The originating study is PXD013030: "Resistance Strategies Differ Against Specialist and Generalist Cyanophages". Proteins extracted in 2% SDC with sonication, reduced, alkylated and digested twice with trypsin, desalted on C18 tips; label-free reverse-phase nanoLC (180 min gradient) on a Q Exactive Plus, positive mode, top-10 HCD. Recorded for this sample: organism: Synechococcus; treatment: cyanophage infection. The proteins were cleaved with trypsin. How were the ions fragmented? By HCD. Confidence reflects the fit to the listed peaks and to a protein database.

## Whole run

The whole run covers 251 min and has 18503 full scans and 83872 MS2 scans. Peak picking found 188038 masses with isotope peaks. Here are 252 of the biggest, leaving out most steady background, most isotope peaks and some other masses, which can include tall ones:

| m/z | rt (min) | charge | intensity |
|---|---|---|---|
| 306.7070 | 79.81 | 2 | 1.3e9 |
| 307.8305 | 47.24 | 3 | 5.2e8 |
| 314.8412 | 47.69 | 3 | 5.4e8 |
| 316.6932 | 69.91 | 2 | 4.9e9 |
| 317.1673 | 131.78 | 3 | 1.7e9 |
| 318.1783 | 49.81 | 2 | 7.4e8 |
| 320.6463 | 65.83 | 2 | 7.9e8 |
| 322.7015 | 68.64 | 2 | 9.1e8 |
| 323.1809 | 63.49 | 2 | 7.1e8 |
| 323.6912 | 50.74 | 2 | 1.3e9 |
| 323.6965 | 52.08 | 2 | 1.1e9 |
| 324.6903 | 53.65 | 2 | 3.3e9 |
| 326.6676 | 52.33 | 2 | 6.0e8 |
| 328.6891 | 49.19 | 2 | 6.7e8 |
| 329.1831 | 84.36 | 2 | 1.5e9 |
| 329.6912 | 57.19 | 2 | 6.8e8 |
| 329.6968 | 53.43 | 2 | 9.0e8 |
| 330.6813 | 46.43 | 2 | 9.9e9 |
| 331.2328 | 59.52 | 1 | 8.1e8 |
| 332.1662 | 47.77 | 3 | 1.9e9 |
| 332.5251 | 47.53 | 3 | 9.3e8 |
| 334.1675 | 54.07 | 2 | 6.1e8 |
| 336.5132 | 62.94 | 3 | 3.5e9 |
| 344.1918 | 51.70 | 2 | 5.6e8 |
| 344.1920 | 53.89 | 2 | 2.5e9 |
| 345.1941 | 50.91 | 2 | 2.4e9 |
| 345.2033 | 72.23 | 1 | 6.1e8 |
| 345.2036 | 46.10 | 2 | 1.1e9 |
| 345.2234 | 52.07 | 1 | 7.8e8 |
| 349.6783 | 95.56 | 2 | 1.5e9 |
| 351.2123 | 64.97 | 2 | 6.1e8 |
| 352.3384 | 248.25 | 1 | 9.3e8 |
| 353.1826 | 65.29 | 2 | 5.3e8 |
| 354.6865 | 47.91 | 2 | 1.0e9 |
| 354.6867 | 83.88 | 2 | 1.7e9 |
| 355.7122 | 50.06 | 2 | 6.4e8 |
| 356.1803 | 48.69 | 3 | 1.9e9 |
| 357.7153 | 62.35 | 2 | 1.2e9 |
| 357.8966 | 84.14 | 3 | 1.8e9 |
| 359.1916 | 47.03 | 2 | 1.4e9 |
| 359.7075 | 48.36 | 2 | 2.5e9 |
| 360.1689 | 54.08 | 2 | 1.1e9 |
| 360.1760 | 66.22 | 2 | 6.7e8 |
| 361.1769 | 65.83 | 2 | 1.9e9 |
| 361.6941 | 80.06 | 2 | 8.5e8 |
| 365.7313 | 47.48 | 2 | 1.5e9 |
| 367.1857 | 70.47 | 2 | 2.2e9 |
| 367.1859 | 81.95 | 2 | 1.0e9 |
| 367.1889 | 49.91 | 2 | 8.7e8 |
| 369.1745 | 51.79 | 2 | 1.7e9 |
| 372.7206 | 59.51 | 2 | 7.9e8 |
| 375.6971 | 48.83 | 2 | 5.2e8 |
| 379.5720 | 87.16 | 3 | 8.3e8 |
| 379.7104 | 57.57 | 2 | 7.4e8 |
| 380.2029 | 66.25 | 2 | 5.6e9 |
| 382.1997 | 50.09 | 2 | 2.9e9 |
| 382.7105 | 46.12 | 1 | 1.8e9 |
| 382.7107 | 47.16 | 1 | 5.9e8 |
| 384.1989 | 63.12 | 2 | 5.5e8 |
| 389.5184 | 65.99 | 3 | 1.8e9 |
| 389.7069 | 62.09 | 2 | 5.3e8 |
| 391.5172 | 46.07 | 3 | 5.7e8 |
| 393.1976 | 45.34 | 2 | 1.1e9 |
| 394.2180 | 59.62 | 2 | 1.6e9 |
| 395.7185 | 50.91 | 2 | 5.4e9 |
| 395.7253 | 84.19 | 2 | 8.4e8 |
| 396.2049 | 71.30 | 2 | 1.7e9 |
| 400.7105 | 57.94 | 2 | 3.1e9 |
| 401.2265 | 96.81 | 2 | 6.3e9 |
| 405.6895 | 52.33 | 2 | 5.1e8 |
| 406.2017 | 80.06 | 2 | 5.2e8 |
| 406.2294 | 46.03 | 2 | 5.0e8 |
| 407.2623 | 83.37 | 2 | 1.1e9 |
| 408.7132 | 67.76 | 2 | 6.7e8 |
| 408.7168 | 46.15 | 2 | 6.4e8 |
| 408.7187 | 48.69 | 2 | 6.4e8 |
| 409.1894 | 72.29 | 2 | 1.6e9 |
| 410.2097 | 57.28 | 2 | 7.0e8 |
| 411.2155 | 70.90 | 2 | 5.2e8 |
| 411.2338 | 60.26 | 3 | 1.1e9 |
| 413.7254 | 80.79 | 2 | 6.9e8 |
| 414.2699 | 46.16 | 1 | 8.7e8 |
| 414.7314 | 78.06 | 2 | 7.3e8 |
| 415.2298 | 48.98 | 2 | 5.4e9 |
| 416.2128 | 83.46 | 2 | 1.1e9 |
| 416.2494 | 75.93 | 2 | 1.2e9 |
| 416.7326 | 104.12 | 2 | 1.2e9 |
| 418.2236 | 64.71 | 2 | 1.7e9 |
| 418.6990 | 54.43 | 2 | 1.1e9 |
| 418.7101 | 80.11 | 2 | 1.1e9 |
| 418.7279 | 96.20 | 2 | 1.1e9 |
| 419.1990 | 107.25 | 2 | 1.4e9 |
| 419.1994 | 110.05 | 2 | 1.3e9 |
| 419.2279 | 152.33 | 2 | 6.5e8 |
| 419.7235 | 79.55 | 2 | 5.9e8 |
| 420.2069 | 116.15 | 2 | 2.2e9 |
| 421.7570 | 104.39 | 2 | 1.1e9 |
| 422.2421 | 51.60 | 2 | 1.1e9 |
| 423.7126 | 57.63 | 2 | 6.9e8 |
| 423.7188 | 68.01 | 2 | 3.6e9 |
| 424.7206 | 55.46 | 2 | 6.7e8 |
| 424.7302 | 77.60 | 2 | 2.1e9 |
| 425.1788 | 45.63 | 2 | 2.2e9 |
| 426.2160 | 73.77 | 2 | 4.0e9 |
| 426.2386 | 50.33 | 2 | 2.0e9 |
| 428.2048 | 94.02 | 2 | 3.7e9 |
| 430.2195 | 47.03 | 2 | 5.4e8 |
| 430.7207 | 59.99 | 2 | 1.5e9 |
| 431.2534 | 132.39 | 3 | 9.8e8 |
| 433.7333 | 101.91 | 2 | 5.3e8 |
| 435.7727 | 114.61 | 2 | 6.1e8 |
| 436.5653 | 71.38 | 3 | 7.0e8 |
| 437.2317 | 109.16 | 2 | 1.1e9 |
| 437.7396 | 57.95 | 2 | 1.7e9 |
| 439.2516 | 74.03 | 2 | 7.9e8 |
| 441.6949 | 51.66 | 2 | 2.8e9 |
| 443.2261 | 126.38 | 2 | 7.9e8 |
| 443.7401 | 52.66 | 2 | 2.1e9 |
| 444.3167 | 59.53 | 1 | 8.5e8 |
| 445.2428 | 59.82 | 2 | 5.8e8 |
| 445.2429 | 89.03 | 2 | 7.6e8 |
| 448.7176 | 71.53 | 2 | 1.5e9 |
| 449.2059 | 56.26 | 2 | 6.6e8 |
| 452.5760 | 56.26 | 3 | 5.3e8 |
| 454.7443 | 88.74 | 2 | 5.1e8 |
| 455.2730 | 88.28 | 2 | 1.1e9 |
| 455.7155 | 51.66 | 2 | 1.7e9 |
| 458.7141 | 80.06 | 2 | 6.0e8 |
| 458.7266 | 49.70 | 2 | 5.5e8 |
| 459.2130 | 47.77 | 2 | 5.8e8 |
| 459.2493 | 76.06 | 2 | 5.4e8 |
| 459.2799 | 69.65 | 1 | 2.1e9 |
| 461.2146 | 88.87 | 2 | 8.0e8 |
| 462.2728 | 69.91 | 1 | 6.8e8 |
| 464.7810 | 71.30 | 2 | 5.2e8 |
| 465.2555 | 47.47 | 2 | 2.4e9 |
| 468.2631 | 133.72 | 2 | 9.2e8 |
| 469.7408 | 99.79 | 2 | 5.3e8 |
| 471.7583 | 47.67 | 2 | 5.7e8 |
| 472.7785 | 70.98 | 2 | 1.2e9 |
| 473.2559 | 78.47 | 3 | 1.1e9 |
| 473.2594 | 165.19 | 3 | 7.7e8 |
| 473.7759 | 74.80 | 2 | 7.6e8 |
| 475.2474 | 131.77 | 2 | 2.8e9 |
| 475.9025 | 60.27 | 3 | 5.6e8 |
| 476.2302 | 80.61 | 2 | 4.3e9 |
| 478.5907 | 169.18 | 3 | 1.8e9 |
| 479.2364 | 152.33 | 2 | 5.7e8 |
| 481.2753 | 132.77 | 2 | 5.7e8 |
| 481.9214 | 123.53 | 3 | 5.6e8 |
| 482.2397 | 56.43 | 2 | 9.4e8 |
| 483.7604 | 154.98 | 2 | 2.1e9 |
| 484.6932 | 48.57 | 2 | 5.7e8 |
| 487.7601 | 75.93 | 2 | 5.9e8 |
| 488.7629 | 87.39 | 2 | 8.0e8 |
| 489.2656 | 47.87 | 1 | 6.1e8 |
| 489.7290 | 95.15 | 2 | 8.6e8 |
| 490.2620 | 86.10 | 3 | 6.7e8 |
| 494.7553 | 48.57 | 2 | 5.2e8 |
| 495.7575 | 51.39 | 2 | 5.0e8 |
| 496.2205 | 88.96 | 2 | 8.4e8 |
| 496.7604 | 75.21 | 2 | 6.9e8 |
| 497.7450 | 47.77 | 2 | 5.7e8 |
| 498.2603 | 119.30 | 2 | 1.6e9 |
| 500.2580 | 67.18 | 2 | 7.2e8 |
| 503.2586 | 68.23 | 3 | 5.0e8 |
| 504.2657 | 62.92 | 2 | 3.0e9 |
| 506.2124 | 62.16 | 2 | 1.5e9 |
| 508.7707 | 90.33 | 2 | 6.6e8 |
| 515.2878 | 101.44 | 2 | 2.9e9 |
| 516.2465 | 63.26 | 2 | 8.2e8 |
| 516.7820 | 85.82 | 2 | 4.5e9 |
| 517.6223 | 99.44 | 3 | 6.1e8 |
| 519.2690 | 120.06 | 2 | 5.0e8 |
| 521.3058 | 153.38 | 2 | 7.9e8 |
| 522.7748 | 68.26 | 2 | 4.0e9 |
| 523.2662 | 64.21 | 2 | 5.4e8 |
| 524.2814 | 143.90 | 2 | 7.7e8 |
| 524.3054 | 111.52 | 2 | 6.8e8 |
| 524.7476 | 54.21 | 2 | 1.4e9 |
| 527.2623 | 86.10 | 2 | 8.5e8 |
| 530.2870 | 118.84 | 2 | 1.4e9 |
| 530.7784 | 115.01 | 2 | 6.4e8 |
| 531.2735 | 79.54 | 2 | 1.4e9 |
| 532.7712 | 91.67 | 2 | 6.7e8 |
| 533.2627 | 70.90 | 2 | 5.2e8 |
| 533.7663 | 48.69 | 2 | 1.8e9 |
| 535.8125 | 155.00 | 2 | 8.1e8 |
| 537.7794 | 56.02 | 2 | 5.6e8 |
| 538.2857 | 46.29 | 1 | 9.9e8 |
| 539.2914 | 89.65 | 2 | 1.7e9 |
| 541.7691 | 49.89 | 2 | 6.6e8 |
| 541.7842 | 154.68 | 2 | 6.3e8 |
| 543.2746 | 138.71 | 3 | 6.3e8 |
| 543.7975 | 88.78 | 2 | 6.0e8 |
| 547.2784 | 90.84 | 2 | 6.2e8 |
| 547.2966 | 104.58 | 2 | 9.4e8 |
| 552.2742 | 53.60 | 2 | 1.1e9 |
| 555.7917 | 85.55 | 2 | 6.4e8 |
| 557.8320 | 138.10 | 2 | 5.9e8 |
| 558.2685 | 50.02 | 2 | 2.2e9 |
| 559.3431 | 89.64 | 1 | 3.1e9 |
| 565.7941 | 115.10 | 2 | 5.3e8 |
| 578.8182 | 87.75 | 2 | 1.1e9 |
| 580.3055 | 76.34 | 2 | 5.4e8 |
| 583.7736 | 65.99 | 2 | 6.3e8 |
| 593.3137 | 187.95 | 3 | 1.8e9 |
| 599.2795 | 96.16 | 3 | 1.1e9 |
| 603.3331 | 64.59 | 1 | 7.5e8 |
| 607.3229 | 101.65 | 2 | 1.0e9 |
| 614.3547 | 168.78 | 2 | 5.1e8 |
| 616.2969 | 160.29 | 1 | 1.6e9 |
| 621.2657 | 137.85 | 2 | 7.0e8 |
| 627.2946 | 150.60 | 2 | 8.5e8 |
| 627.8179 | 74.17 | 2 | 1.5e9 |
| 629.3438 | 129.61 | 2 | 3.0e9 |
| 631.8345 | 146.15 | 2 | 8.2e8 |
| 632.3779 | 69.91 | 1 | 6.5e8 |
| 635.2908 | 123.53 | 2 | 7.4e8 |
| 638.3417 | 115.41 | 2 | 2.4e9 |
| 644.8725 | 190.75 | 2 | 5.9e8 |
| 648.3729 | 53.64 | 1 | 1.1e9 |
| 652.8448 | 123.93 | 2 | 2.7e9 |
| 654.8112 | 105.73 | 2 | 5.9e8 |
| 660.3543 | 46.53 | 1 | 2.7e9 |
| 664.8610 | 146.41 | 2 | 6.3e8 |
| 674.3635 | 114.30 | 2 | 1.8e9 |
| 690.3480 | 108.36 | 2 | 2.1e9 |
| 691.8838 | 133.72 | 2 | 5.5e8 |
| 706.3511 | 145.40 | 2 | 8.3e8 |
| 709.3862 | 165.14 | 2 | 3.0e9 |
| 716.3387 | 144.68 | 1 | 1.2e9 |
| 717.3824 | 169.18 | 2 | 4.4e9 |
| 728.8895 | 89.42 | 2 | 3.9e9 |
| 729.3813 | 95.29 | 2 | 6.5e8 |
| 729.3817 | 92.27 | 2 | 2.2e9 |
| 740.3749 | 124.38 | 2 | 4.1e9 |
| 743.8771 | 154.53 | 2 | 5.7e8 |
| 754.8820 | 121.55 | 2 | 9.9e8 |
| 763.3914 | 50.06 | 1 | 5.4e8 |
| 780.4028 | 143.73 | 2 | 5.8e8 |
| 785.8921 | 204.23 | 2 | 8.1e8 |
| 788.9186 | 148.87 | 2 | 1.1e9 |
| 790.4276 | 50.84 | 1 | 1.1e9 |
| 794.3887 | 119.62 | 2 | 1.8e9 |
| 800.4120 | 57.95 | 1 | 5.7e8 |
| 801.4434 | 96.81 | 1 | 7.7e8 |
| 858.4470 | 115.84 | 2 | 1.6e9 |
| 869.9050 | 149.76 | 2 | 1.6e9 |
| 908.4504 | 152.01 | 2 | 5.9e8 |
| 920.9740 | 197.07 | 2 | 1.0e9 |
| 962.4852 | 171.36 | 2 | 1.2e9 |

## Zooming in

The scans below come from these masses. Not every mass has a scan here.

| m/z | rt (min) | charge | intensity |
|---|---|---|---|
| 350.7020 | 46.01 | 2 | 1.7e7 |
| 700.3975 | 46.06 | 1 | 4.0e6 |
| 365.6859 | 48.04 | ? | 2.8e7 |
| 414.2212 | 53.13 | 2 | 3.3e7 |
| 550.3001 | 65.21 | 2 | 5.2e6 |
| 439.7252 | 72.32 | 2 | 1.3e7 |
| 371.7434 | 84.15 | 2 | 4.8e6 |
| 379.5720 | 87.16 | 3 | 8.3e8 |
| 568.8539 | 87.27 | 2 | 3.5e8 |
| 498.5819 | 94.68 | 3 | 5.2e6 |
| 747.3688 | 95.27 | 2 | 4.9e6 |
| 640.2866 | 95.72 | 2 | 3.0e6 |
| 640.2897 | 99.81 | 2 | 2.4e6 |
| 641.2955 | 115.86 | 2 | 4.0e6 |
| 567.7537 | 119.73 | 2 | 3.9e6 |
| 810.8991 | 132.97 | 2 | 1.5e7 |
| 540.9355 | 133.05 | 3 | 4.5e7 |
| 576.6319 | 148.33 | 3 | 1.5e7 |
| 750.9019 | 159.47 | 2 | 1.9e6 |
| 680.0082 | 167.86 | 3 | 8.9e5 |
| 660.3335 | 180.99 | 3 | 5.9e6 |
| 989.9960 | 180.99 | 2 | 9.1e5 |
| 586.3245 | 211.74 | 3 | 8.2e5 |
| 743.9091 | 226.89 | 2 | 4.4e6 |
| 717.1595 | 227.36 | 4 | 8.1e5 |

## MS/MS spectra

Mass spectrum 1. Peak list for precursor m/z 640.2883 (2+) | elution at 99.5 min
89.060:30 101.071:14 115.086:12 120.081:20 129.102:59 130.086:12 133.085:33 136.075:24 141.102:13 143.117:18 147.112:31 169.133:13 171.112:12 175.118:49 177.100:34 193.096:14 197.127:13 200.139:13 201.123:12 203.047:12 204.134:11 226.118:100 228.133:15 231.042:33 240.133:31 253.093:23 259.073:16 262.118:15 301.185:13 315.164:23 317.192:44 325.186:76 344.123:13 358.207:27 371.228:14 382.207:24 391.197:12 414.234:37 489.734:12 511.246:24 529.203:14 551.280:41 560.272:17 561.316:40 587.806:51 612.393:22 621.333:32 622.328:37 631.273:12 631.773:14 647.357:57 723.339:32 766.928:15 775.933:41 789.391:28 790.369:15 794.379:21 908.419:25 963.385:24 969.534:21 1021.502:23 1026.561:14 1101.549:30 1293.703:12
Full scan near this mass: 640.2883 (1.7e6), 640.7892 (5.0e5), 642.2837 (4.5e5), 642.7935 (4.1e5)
Top hit: M[Oxidation]E[Dehydrated]LNAYQDAAR
P(correct): 0.90
Identified fragments: 175.118 y1 +R, 317.192 y3 +AA, 560.272 y5 +QD, 723.339 y6 +Y, 794.379 y7 +A, 908.419 y8 +N, 1021.502 y9 +L, 259.073 b2 +M[Oxidation]E[Dehydrated], 963.385 b8, 631.773 precursor-NH3^2, 101.071 immonium Q, 136.075 immonium Y

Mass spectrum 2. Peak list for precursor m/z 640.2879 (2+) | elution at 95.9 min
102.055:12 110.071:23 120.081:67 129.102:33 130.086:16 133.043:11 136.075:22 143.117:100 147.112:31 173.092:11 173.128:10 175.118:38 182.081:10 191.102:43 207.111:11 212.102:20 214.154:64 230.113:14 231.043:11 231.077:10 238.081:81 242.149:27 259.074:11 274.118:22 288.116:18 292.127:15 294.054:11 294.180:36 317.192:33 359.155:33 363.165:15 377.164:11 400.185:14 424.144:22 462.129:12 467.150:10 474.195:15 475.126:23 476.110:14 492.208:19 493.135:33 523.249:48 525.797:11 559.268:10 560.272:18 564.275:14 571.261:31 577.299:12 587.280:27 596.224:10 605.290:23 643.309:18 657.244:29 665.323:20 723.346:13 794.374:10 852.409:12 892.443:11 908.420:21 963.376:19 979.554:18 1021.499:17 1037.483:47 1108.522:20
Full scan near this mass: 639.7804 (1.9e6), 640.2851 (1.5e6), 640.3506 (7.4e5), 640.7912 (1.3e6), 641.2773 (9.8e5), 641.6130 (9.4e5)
Top hit: M[Oxidation]E[Dehydrated]LNAYQDAAR
P(correct): 0.40
Identified fragments: 175.118 y1 +R, 317.192 y3 +AA, 560.272 y5 +QD, 723.346 y6 +Y, 794.374 y7 +A, 908.420 y8 +N, 1021.499 y9 +L, 259.074 b2 +M[Oxidation]E[Dehydrated], 963.376 b8, 231.077 a2, 136.075 immonium Y

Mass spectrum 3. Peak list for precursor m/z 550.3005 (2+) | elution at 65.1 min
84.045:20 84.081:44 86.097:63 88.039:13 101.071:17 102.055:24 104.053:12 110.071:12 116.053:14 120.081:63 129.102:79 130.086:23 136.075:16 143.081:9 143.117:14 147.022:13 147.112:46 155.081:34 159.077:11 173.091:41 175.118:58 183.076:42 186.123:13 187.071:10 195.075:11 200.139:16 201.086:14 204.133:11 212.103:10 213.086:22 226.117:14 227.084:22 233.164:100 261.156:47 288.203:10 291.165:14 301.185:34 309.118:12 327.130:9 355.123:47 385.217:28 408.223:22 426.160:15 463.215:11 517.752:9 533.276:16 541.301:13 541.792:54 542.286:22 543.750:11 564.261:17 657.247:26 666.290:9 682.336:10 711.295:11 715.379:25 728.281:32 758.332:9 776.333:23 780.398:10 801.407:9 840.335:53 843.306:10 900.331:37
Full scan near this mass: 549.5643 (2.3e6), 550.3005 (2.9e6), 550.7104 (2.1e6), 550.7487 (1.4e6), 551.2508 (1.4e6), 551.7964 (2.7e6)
Top hit: RLDQLGNQR
P(correct): 0.90
Identified fragments: 175.118 y1 +R, 715.379 y6, 385.217 b3 +RLD, 780.398 b7-NH3, 541.301 precursor-H2O^2, 541.792 precursor-NH3^2, 84.045 immonium Q-NH3, 86.097 immonium L/I, 88.039 immonium D, 101.071 immonium Q

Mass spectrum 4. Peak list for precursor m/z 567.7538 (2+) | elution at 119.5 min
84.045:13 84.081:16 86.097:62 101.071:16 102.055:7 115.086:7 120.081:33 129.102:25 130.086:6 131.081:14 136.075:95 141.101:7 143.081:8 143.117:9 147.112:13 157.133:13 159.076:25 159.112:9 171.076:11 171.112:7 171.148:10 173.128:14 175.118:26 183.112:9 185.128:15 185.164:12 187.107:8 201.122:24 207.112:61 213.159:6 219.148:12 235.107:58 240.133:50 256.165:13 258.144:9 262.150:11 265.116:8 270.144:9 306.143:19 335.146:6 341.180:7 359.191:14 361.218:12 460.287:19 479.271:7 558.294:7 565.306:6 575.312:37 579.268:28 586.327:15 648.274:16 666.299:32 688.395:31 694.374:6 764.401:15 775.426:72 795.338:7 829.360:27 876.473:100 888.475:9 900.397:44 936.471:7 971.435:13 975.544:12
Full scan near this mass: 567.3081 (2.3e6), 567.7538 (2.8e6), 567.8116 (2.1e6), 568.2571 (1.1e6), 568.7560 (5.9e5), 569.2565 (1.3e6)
Top hit: YAAYSPC[Carbamidomethyl]FR
P(correct): 0.99
Identified fragments: 175.118 y1 +R, 579.268 y4 +PC[Carbamidomethyl]F, 666.299 y5 +S, 829.360 y6 +Y, 900.397 y7 +A, 971.435 y8 +A, 235.107 b2 +YA, 306.143 b3 +A, 207.112 a2, 120.081 immonium F, 136.075 immonium Y
Probable second peptide in the scan: ASVTSLDVVSR (2+), giving 159.076 b2, 258.144 b3, 262.150 y2, 359.191 b4, 361.218 y3, 460.287 y4, 575.312 y5, 688.395 y6, 775.426 y7, 876.473 y8, 975.544 y9

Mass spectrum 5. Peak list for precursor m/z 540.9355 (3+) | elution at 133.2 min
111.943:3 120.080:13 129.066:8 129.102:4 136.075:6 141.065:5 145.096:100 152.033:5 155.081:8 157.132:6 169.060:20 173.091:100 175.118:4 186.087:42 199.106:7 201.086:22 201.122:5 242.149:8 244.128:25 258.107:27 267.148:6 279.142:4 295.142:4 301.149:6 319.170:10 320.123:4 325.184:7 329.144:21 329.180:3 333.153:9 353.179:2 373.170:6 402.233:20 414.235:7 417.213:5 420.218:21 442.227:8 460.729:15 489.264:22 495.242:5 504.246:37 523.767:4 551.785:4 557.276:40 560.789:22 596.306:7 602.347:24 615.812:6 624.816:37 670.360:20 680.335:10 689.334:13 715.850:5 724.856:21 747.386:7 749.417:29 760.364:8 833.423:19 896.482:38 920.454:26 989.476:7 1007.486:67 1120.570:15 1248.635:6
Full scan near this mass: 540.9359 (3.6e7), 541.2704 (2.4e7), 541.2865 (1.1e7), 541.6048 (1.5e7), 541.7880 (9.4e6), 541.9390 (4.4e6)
Top hit: TAAEGAISSYIHTGSR
P(correct): 0.99
Identified fragments: 175.118 y1 +R, 319.170 y3 +GS, 420.218 y4 +T, 557.276 y5 +H, 279.142 y5^2, 670.360 y6 +I, 833.423 y7 +Y, 417.213 y7^2, 920.454 y8 +S, 460.729 y8^2, 1007.486 y9 +S, 504.246 y9^2, 1120.570 y10 +I, 560.789 y10^2, 596.306 y11^2 +A, 1248.635 y12 +G, 624.816 y12^2, 689.334 y13^2 +E, 724.856 y14^2 +A, 173.091 b2 +TA, 244.128 b3 +A, 373.170 b4 +E, 989.476 y9-H2O, 495.242 y9-H2O^2, 551.785 y10-H2O^2, 615.812 y12-H2O^2, 715.850 y14-H2O^2, 155.081 b2-H2O, 145.096 a2, 129.066 internal-GA, 201.086 internal-AE, 201.122 internal-IS, 242.149 internal-GAI, 258.107 internal-AEG, 329.144 internal-AAEG, 329.180 internal-GAIS, 136.075 immonium Y

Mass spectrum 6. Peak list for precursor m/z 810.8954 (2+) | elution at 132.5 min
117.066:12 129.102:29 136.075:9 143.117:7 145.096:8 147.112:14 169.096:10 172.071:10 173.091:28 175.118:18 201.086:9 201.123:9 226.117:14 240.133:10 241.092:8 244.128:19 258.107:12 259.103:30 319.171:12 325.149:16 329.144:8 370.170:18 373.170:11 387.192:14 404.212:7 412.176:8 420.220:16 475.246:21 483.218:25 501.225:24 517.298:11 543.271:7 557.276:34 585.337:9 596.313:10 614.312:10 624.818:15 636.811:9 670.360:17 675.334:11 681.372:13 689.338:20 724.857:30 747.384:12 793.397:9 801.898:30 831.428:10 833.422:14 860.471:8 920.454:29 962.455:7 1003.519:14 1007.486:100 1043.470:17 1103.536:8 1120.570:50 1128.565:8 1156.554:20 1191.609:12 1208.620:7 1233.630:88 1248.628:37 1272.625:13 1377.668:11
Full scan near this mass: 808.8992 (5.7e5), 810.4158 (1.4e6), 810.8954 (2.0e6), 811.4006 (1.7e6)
The same neutral mass as scan 5, in a different charge state. Shared peaks include that scan's y8, y9, y10, y11^2, y12, y12^2, y13^2 and y14^2.
Top hit: TAAEGAISSYIHTGSR
P(correct): 0.90
Identified fragments: 175.118 y1 +R, 319.171 y3 +GS, 420.220 y4 +T, 557.276 y5 +H, 670.360 y6 +I, 833.422 y7 +Y, 920.454 y8 +S, 1007.486 y9 +S, 1120.570 y10 +I, 1191.609 y11 +A, 596.313 y11^2, 1248.628 y12 +G, 624.818 y12^2, 1377.668 y13 +E, 689.338 y13^2, 724.857 y14^2 +A, 173.091 b2 +TA, 244.128 b3 +A, 373.170 b4 +E, 501.225 b6 +GA, 614.312 b7 +I, 1103.536 y10-NH3, 226.117 b3-H2O, 412.176 b5-H2O, 483.218 b6-H2O, 145.096 a2, 801.898 precursor-H2O^2, 201.086 internal-AE, 201.123 internal-IS, 258.107 internal-AEG, 329.144 internal-AAEG, 136.075 immonium Y

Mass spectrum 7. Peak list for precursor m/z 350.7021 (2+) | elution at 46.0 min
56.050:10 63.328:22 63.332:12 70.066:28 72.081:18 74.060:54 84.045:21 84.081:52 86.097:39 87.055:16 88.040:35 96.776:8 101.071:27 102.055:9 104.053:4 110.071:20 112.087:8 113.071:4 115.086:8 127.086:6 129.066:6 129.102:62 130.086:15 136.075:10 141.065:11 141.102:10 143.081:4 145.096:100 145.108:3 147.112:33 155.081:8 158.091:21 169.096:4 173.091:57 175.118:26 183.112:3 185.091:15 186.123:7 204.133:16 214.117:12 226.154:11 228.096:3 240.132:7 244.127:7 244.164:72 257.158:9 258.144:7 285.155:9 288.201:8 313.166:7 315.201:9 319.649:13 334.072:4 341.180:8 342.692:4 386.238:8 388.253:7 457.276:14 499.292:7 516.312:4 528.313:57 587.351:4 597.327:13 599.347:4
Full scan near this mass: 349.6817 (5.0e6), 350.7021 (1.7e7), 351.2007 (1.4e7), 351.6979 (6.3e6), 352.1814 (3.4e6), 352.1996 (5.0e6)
Top hit: TAAAAAPK
P(correct): 0.99
Identified fragments: 147.112 y1 +K, 244.164 y2 +P, 315.201 y3 +A, 386.238 y4 +A, 457.276 y5 +A, 528.313 y6 +A, 599.347 y7 +A, 173.091 b2 +TA, 244.127 b3 +A, 129.102 y1-H2O, 130.086 y1-NH3, 226.154 y2-H2O, 155.081 b2-H2O, 74.060 a1, 145.096 a2, 115.086 internal-AA-CO, 141.102 internal-AP-CO, 143.081 internal-AA, 169.096 internal-AP, 214.117 internal-AAA, 240.132 internal-AAP, 285.155 internal-AAAA, 70.066 immonium P, 84.081 immonium K-NH3

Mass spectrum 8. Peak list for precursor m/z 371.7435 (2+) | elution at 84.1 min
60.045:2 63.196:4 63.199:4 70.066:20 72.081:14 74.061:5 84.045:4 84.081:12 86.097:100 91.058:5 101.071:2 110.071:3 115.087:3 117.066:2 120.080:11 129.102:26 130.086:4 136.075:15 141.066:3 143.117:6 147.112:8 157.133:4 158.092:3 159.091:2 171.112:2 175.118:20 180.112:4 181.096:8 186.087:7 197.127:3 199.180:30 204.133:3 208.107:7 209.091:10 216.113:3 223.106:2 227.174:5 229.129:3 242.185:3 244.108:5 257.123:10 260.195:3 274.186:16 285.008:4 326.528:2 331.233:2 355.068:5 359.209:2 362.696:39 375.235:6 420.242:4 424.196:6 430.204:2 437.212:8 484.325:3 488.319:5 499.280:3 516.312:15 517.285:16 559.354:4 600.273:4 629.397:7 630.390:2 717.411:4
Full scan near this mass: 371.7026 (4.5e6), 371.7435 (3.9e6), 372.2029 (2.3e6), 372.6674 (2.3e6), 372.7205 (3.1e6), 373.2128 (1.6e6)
Top hit: LLGQALK
P(correct): 0.75
Identified fragments: 147.112 y1 +K, 260.195 y2 +L, 331.233 y3 +A, 516.312 y5 +GQ, 629.397 y6 +L, 227.174 b2 +LL, 129.102 y1-H2O, 130.086 y1-NH3, 242.185 y2-H2O, 499.280 y5-NH3, 199.180 a2, 84.045 immonium Q-NH3, 84.081 immonium K-NH3, 86.097 immonium L/I, 101.071 immonium Q
Probable second peptide in the scan: GGAALSIR (2+), giving 175.118 y1, 186.087 b3, 257.123 b4, 375.235 y3, 488.319 y4, 559.354 y5, 630.390 y6

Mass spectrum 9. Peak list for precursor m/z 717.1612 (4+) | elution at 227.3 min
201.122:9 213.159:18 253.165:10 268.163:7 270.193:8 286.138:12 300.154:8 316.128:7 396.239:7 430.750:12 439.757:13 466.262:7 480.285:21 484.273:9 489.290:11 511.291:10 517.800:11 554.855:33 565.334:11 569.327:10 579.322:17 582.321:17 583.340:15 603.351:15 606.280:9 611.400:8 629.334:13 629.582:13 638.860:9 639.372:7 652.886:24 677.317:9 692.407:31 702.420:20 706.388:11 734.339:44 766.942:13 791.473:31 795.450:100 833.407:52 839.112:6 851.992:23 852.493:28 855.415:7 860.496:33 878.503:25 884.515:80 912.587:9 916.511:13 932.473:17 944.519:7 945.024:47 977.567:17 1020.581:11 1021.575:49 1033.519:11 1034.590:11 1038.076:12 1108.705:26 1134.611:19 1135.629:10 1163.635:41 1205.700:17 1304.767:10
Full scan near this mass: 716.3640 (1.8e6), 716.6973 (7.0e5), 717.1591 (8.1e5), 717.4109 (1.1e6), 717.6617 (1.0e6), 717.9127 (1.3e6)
Top hit: LRPPDLVSVGEIGEVVALHPLETVAVR
P(correct): 0.99
Identified fragments: 884.515 y8, 1021.575 y9 +H, 511.291 y9^2, 1205.700 y11 +AL, 603.351 y11^2, 1304.767 y12 +V, 652.886 y12^2, 702.420 y13^2 +V, 766.942 y14^2 +E, 795.450 y15^2 +G, 851.992 y16^2 +I, 916.511 y17^2 +E, 945.024 y18^2 +G, 1038.076 y20^2 +SV, 270.193 b2 +LR, 579.322 b5 +PPD, 692.407 b6 +L, 791.473 b7 +V, 396.239 b7^2, 878.503 b8 +S, 439.757 b8^2, 977.567 b9 +V, 489.290 b9^2, 1034.590 b10 +G, 517.800 b10^2, 1163.635 b11 +E, 582.321 b11^2, 638.860 b12^2 +I, 1135.629 y22-NH3^2, 253.165 b2-NH3, 860.496 b8-H2O, 430.750 b8-H2O^2, 480.285 b9-H2O^2, 201.122 internal-TV, 213.159 internal-LV, 286.138 internal-VGE, 300.154 internal-GEI, 852.493 y16^2 iso1

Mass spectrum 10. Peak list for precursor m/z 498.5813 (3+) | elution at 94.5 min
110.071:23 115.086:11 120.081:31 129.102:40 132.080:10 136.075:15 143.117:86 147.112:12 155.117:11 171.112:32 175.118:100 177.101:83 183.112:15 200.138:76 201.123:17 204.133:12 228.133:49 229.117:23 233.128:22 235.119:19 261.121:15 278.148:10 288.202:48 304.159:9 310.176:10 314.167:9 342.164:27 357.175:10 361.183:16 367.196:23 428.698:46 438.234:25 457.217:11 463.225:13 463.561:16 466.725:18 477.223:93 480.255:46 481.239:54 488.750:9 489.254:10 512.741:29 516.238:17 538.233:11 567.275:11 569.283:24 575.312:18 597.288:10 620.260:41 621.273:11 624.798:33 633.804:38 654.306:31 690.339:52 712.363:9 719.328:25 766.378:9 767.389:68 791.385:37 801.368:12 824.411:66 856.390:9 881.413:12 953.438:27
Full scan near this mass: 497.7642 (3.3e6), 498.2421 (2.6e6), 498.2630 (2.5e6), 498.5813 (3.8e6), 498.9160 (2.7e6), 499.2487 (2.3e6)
Top hit: AGVEIAPHVGSDGER
P(correct): 0.99
Identified fragments: 175.118 y1 +R, 304.159 y2 +E, 361.183 y3 +G, 620.260 y6 +GSD, 719.328 y7 +V, 856.390 y8 +H, 428.698 y8^2, 953.438 y9 +P, 477.223 y9^2, 512.741 y10^2 +A, 569.283 y11^2 +I, 633.804 y12^2 +E, 228.133 b3 +AGV, 357.175 b4 +E, 567.275 b12^2, 624.798 y12-H2O^2, 200.138 a3, 314.167 internal-EIA, 110.071 immonium H

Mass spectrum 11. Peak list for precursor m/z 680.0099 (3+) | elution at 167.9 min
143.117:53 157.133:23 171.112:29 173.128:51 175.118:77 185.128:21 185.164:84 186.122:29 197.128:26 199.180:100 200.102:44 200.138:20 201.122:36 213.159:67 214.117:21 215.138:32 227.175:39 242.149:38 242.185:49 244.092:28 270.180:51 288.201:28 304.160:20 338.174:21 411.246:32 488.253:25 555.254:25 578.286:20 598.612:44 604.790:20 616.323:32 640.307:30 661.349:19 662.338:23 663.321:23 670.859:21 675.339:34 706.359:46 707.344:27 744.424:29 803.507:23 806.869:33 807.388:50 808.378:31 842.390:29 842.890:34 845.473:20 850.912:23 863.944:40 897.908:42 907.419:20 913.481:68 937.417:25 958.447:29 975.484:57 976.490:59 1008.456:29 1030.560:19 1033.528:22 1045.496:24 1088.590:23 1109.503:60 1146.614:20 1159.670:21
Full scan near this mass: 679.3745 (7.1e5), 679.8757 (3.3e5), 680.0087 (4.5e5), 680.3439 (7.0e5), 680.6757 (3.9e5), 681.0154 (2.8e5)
Top hit: LIQAGFEAVTAETHFM[Oxidation]TR
P(correct): 0.90
Identified fragments: 175.118 y1 +R, 808.378 y6, 937.417 y7 +E, 1008.456 y8 +A, 1109.503 y9 +T, 555.254 y9^2, 604.790 y10^2 +V, 640.307 y11^2 +A, 806.869 y14^2 +GFE, 842.390 y15^2 +A, 227.175 b2 +LI, 1030.560 b10, 897.908 y16-NH3^2, 199.180 a2, 842.890 y15^2 iso1

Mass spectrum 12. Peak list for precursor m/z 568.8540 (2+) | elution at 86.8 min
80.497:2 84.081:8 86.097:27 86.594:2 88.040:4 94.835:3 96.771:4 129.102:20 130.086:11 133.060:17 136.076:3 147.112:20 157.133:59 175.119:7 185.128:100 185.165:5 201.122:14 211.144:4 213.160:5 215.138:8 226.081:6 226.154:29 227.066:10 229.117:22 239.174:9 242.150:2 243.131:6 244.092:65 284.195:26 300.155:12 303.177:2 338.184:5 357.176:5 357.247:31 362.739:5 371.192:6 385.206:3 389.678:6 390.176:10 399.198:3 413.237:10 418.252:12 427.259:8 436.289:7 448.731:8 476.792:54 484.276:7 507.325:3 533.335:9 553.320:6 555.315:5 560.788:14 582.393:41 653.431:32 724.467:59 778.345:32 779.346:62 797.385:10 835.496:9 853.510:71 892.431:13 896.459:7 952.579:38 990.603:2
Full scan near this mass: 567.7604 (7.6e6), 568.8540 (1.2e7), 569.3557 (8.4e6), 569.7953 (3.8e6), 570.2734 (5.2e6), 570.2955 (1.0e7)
Top hit: ALVEAAPKPIK
P(correct): 0.99
Identified fragments: 147.112 y1 +K, 357.247 y3 +PI, 582.393 y5 +PK, 653.431 y6 +A, 724.467 y7 +A, 362.739 y7^2, 853.510 y8 +E, 427.259 y8^2, 952.579 y9 +V, 476.792 y9^2, 533.335 y10^2 +L, 185.128 b2 +AL, 284.195 b3 +V, 413.237 b4 +E, 484.276 b5 +A, 555.315 b6 +A, 990.603 b10, 129.102 y1-H2O, 130.086 y1-NH3, 835.496 y8-H2O, 418.252 y8-H2O^2, 157.133 a2, 185.165 internal-LV-CO, 201.122 internal-VE-CO, 211.144 internal-PI, 213.160 internal-LV, 226.154 internal-PK, 229.117 internal-VE, 300.155 internal-VEA, 371.192 internal-VEAA, 436.289 internal-PKPI, 84.081 immonium K-NH3, 86.097 immonium L/I

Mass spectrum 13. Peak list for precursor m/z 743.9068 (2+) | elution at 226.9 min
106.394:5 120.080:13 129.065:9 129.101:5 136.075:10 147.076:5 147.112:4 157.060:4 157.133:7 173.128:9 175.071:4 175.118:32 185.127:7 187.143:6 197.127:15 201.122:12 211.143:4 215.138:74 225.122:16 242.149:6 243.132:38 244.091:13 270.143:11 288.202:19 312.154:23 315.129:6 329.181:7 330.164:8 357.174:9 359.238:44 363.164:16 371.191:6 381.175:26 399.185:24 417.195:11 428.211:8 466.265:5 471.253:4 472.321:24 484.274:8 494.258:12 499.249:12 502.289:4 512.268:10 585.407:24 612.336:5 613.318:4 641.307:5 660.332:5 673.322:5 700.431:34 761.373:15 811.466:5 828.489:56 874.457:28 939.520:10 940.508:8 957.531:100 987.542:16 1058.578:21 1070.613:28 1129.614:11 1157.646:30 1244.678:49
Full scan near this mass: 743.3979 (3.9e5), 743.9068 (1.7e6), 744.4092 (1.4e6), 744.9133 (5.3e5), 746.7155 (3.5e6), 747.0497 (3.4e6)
Top hit: ELSSLEQDLLALR
P(correct): 0.99
Identified fragments: 175.118 y1 +R, 288.202 y2 +L, 359.238 y3 +A, 472.321 y4 +L, 585.407 y5 +L, 700.431 y6 +D, 828.489 y7 +Q, 957.531 y8 +E, 1070.613 y9 +L, 1157.646 y10 +S, 1244.678 y11 +S, 243.132 b2 +EL, 330.164 b3 +S, 417.195 b4 +S, 811.466 y7-NH3, 939.520 y8-H2O, 940.508 y8-NH3, 225.122 b2-H2O, 312.154 b3-H2O, 399.185 b4-H2O, 512.268 b5-H2O, 641.307 b6-H2O, 215.138 a2, 147.076 internal-SS-CO, 157.060 internal-SS-H2O, 157.133 internal-LA-CO, 173.128 internal-LS-CO, 175.071 internal-SS, 185.127 internal-LA, 201.122 internal-LS, 244.091 internal-QD, 357.174 internal-QDL, 371.191 internal-LEQ

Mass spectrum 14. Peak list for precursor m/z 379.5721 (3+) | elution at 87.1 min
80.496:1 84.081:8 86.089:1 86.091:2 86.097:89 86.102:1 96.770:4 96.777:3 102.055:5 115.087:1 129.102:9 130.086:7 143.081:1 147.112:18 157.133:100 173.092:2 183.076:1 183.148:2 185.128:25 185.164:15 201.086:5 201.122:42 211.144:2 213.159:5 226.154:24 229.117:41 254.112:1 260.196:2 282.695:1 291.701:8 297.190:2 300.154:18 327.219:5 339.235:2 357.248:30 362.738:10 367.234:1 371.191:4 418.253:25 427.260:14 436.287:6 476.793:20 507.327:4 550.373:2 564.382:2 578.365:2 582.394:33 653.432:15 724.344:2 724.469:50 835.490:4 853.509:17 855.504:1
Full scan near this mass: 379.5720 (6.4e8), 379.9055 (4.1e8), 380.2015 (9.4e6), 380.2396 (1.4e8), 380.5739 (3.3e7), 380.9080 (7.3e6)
The same neutral mass as scan 12, in a different charge state and at about the same time. Shared peaks include that scan's y3, y5, y6, y7, y7^2, y8, y8^2 and y9^2.
Top hit: ALVEAAPKPIK
P(correct): 0.99
Identified fragments: 147.112 y1 +K, 260.196 y2 +I, 357.248 y3 +P, 582.394 y5 +PK, 291.701 y5^2, 653.432 y6 +A, 327.219 y6^2, 724.469 y7 +A, 362.738 y7^2, 853.509 y8 +E, 427.260 y8^2, 476.793 y9^2 +V, 185.128 b2 +AL, 129.102 y1-H2O, 130.086 y1-NH3, 339.235 y3-H2O, 418.253 y8-H2O^2, 157.133 a2, 115.087 internal-AA-CO, 143.081 internal-AA, 173.092 internal-EA-CO, 183.076 internal-EA-H2O, 183.148 internal-PI-CO, 185.164 internal-LV-CO, 201.086 internal-EA, 201.122 internal-VE-CO, 211.144 internal-PI, 213.159 internal-LV, 226.154 internal-PK, 229.117 internal-VE, 297.190 internal-APK, 300.154 internal-VEA, 371.191 internal-VEAA, 436.287 internal-PKPI, 84.081 immonium K-NH3, 86.097 immonium L/I, 102.055 immonium E

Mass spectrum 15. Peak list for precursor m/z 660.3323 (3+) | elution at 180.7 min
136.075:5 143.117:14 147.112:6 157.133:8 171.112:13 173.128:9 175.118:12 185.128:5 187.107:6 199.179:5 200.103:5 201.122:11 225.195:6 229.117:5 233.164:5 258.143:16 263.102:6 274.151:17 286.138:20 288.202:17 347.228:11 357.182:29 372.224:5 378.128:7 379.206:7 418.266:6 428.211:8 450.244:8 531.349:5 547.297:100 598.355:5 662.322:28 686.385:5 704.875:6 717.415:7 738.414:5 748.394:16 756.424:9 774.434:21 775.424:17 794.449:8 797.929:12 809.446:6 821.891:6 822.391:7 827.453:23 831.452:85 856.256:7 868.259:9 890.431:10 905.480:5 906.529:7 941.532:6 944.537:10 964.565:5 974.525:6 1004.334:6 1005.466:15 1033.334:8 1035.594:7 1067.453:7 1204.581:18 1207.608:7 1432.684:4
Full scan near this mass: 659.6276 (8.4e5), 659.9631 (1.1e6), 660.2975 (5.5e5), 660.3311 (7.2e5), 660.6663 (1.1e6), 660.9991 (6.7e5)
Top hit: KVGIEAGTAFDDLDPAGFR
P(correct): 0.99
Identified fragments: 175.118 y1 +R, 379.206 y3 +GF, 450.244 y4 +A, 547.297 y5 +P, 274.151 y5^2, 662.322 y6 +D, 890.431 y8 +DL, 1005.466 y9 +D, 598.355 b6, 756.424 b8 +GT, 827.453 b9 +A, 974.525 b10 +F, 1204.581 b12 +DD, 1432.684 b14 +LD, 738.414 b8-H2O, 809.446 b9-H2O, 378.128 internal-FDD

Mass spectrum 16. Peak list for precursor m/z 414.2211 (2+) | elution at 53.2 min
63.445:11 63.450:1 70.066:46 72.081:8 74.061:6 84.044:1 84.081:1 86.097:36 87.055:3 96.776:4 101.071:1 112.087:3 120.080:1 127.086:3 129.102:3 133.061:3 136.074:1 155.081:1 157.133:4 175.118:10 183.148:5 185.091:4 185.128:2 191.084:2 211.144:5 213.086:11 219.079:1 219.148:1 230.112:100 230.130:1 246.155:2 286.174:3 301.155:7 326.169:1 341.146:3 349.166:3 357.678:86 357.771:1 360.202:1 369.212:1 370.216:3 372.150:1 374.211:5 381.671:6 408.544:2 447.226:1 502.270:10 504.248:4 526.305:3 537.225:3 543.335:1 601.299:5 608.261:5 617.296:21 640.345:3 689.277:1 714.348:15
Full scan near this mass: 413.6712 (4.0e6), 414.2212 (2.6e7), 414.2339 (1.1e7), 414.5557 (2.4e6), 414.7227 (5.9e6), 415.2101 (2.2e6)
Top hit: LPDQQAR
P(correct): 0.99
Identified fragments: 175.118 y1 +R, 246.155 y2 +A, 374.211 y3 +Q, 502.270 y4 +Q, 617.296 y5 +D, 714.348 y6 +P, 357.678 y6^2, 211.144 b2 +LP, 326.169 b3 +D, 349.166 y6-NH3^2, 183.148 a2, 185.091 internal-PD-CO, 213.086 internal-PD, 341.146 internal-PDQ, 372.150 internal-DQQ, 70.066 immonium P, 84.044 immonium Q-NH3, 86.097 immonium L/I, 101.071 immonium Q, 112.087 immonium R-NH3

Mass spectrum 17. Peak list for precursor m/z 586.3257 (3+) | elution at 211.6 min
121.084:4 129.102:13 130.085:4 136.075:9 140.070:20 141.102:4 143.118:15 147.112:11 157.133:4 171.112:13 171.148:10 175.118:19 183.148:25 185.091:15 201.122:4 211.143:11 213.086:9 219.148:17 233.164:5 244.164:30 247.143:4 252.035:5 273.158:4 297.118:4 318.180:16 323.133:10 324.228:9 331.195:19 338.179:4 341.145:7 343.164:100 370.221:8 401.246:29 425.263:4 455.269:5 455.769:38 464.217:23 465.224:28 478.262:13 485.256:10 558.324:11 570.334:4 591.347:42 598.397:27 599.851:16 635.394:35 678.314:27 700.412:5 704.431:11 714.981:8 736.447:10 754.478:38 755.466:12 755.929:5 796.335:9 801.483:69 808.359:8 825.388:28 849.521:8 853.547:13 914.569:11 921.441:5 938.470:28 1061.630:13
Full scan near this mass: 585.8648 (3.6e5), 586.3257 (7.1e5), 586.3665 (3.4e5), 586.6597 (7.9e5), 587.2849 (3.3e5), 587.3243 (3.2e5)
Top hit: ETQSIHFLPILFSPK
P(correct): 0.99
Identified fragments: 147.112 y1 +K, 244.164 y2 +P, 331.195 y3 +S, 478.262 y4 +F, 591.347 y5 +L, 704.431 y6 +I, 801.483 y7 +P, 401.246 y7^2, 914.569 y8 +L, 1061.630 y9 +F, 599.851 y10^2 +H, 129.102 y1-H2O, 130.085 y1-NH3, 213.086 b2-H2O, 341.145 b3-H2O, 678.314 b6-H2O, 825.388 b7-H2O, 938.470 b8-H2O, 324.228 internal-LPI, 338.179 internal-SIH, 558.324 internal-PILFS

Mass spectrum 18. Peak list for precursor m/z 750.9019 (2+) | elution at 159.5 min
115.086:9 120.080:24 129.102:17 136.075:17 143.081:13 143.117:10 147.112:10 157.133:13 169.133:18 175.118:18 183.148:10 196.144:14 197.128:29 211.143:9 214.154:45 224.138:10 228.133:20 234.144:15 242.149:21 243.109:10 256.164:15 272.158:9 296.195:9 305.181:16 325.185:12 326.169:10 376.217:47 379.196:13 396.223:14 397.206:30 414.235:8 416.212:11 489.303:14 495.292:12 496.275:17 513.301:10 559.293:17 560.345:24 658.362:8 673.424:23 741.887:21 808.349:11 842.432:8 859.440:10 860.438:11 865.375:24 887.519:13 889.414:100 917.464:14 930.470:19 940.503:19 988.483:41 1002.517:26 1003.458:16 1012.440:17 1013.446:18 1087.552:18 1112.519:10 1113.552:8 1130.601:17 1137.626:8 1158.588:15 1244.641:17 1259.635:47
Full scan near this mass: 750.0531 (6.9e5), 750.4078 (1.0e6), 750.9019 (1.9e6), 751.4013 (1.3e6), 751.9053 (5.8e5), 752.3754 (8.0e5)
Top hit: QITAVVPYYGYAR
P(correct): 0.90
Identified fragments: 175.118 y1 +R, 889.414 y7, 988.483 y8 +V, 1087.552 y9 +V, 1158.588 y10 +A, 1259.635 y11 +T, 242.149 b2 +QI, 414.235 b4 +TA, 513.301 b5 +V, 224.138 b2-H2O, 325.185 b3-H2O, 326.169 b3-NH3, 396.223 b4-H2O, 397.206 b4-NH3, 495.292 b5-H2O, 496.275 b5-NH3, 214.154 a2, 741.887 precursor-H2O^2, 169.133 internal-VP-CO, 197.128 internal-VP, 272.158 internal-TAV, 296.195 internal-VVP, 136.075 immonium Y

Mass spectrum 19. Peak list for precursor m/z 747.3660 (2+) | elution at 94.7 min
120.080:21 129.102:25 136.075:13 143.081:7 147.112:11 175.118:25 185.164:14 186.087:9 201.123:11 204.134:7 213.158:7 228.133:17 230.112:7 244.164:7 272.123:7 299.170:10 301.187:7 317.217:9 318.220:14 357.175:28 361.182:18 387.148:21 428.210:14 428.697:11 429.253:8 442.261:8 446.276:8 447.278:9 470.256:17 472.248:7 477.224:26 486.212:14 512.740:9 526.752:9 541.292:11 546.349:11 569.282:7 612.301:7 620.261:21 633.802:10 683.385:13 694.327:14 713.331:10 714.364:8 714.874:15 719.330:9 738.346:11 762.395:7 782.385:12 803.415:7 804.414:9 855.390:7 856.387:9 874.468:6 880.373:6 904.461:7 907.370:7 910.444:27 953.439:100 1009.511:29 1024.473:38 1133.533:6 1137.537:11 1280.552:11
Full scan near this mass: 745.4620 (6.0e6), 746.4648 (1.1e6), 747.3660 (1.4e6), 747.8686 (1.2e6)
The same neutral mass as scan 10, in a different charge state and at about the same time. Shared peaks include scan 10's y7, y8, y8^2, y9, y9^2, y10^2, y11^2 and y12^2.
Top hit: AGVEIAPHVGSDGER
P(correct): 0.99
Identified fragments: 175.118 y1 +R, 361.182 y3 +GE, 620.261 y6 +GSD, 719.330 y7 +V, 856.387 y8 +H, 428.697 y8^2, 953.439 y9 +P, 477.224 y9^2, 1024.473 y10 +A, 512.740 y10^2, 569.282 y11^2 +I, 633.802 y12^2 +E, 228.133 b3 +AGV, 357.175 b4 +E, 470.256 b5 +I, 541.292 b6 +A, 874.468 b9 +PHV, 442.261 a5

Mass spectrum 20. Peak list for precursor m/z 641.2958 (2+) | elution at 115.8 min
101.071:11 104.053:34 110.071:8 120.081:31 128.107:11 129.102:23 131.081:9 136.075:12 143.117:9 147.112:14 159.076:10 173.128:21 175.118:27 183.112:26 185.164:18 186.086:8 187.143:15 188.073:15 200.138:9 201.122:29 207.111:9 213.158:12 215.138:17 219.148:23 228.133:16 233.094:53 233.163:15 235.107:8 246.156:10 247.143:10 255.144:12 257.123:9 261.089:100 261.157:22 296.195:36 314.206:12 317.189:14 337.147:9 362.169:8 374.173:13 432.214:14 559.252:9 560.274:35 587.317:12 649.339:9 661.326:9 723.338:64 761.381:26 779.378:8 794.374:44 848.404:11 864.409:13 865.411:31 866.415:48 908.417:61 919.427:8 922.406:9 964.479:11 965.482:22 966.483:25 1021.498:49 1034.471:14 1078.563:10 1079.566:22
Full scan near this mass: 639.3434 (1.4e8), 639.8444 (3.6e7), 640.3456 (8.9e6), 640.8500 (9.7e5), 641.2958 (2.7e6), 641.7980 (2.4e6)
Against scan 1, this peptide measures about 2.01 Da heavier. Recurring here: that scan's y1, y3, y5, y6, y7, y8 and y9. Moved by the same mass: that scan's b2 to 261.089.
Top hit: MELNAYQDAAR
P(correct): 0.99
Identified fragments: 175.118 y1 +R, 246.156 y2 +A, 317.189 y3 +A, 432.214 y4 +D, 560.274 y5 +Q, 723.338 y6 +Y, 362.169 y6^2, 794.374 y7 +A, 908.417 y8 +N, 1021.498 y9 +L, 261.089 b2 +ME, 374.173 b3 +L, 559.252 b5 +NA, 233.094 a2, 186.086 internal-NA, 200.138 internal-LN-CO, 207.111 internal-AY-CO, 228.133 internal-LN, 235.107 internal-AY, 101.071 immonium Q, 104.053 immonium M, 136.075 immonium Y

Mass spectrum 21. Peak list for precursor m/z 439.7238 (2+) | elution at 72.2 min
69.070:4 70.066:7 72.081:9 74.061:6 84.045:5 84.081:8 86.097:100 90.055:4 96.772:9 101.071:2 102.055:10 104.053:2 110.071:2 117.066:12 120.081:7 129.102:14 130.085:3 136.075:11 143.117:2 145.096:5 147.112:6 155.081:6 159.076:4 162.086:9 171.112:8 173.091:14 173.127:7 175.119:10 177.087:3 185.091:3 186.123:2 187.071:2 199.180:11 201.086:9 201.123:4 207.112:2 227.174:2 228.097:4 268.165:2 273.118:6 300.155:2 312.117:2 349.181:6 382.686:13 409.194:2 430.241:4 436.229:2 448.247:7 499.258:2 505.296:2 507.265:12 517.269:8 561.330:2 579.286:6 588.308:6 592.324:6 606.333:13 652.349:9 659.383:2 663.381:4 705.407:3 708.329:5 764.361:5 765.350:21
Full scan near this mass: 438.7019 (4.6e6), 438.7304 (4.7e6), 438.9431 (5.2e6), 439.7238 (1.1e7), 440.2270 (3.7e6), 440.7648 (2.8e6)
Top hit: IGEMVSSR
P(correct): 0.99
Identified fragments: 175.119 y1 +R, 349.181 y3 +SS, 448.247 y4 +V, 579.286 y5 +M, 708.329 y6 +E, 765.350 y7 +G, 171.112 b2 +IG, 300.155 b3 +E, 430.241 y4-H2O, 143.117 a2, 72.081 immonium V, 84.045 immonium E-H2O, 86.097 immonium L/I, 102.055 immonium E, 104.053 immonium M

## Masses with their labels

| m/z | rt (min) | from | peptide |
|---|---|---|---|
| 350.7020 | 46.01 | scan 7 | TAAAAAPK |
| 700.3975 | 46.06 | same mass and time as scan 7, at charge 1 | TAAAAAPK |
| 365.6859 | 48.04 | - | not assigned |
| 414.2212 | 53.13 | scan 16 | LPDQQAR |
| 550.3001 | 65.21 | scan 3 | RLDQLGNQR |
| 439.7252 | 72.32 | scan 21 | IGEMVSSR |
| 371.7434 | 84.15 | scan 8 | LLGQALK (uncertain) |
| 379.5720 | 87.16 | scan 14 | ALVEAAPKPIK |
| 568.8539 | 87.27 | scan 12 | ALVEAAPKPIK |
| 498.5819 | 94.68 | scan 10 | AGVEIAPHVGSDGER |
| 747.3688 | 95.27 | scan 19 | AGVEIAPHVGSDGER |
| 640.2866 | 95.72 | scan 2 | M[Oxidation]E[Dehydrated]LNAYQDAAR (only a guess) |
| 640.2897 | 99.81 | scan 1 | M[Oxidation]E[Dehydrated]LNAYQDAAR |
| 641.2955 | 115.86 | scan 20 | MELNAYQDAAR |
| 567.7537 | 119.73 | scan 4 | YAAYSPC[Carbamidomethyl]FR |
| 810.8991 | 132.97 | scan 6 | TAAEGAISSYIHTGSR |
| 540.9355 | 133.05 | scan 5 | TAAEGAISSYIHTGSR |
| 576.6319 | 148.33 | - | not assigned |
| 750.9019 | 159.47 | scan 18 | QITAVVPYYGYAR |
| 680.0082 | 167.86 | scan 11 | LIQAGFEAVTAETHFM[Oxidation]TR |
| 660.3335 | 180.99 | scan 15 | KVGIEAGTAFDDLDPAGFR |
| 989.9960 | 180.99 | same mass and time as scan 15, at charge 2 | KVGIEAGTAFDDLDPAGFR |
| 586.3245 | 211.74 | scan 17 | ETQSIHFLPILFSPK |
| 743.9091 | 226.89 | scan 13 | ELSSLEQDLLALR |
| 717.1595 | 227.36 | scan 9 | LRPPDLVSVGEIGEVVALHPLETVAVR |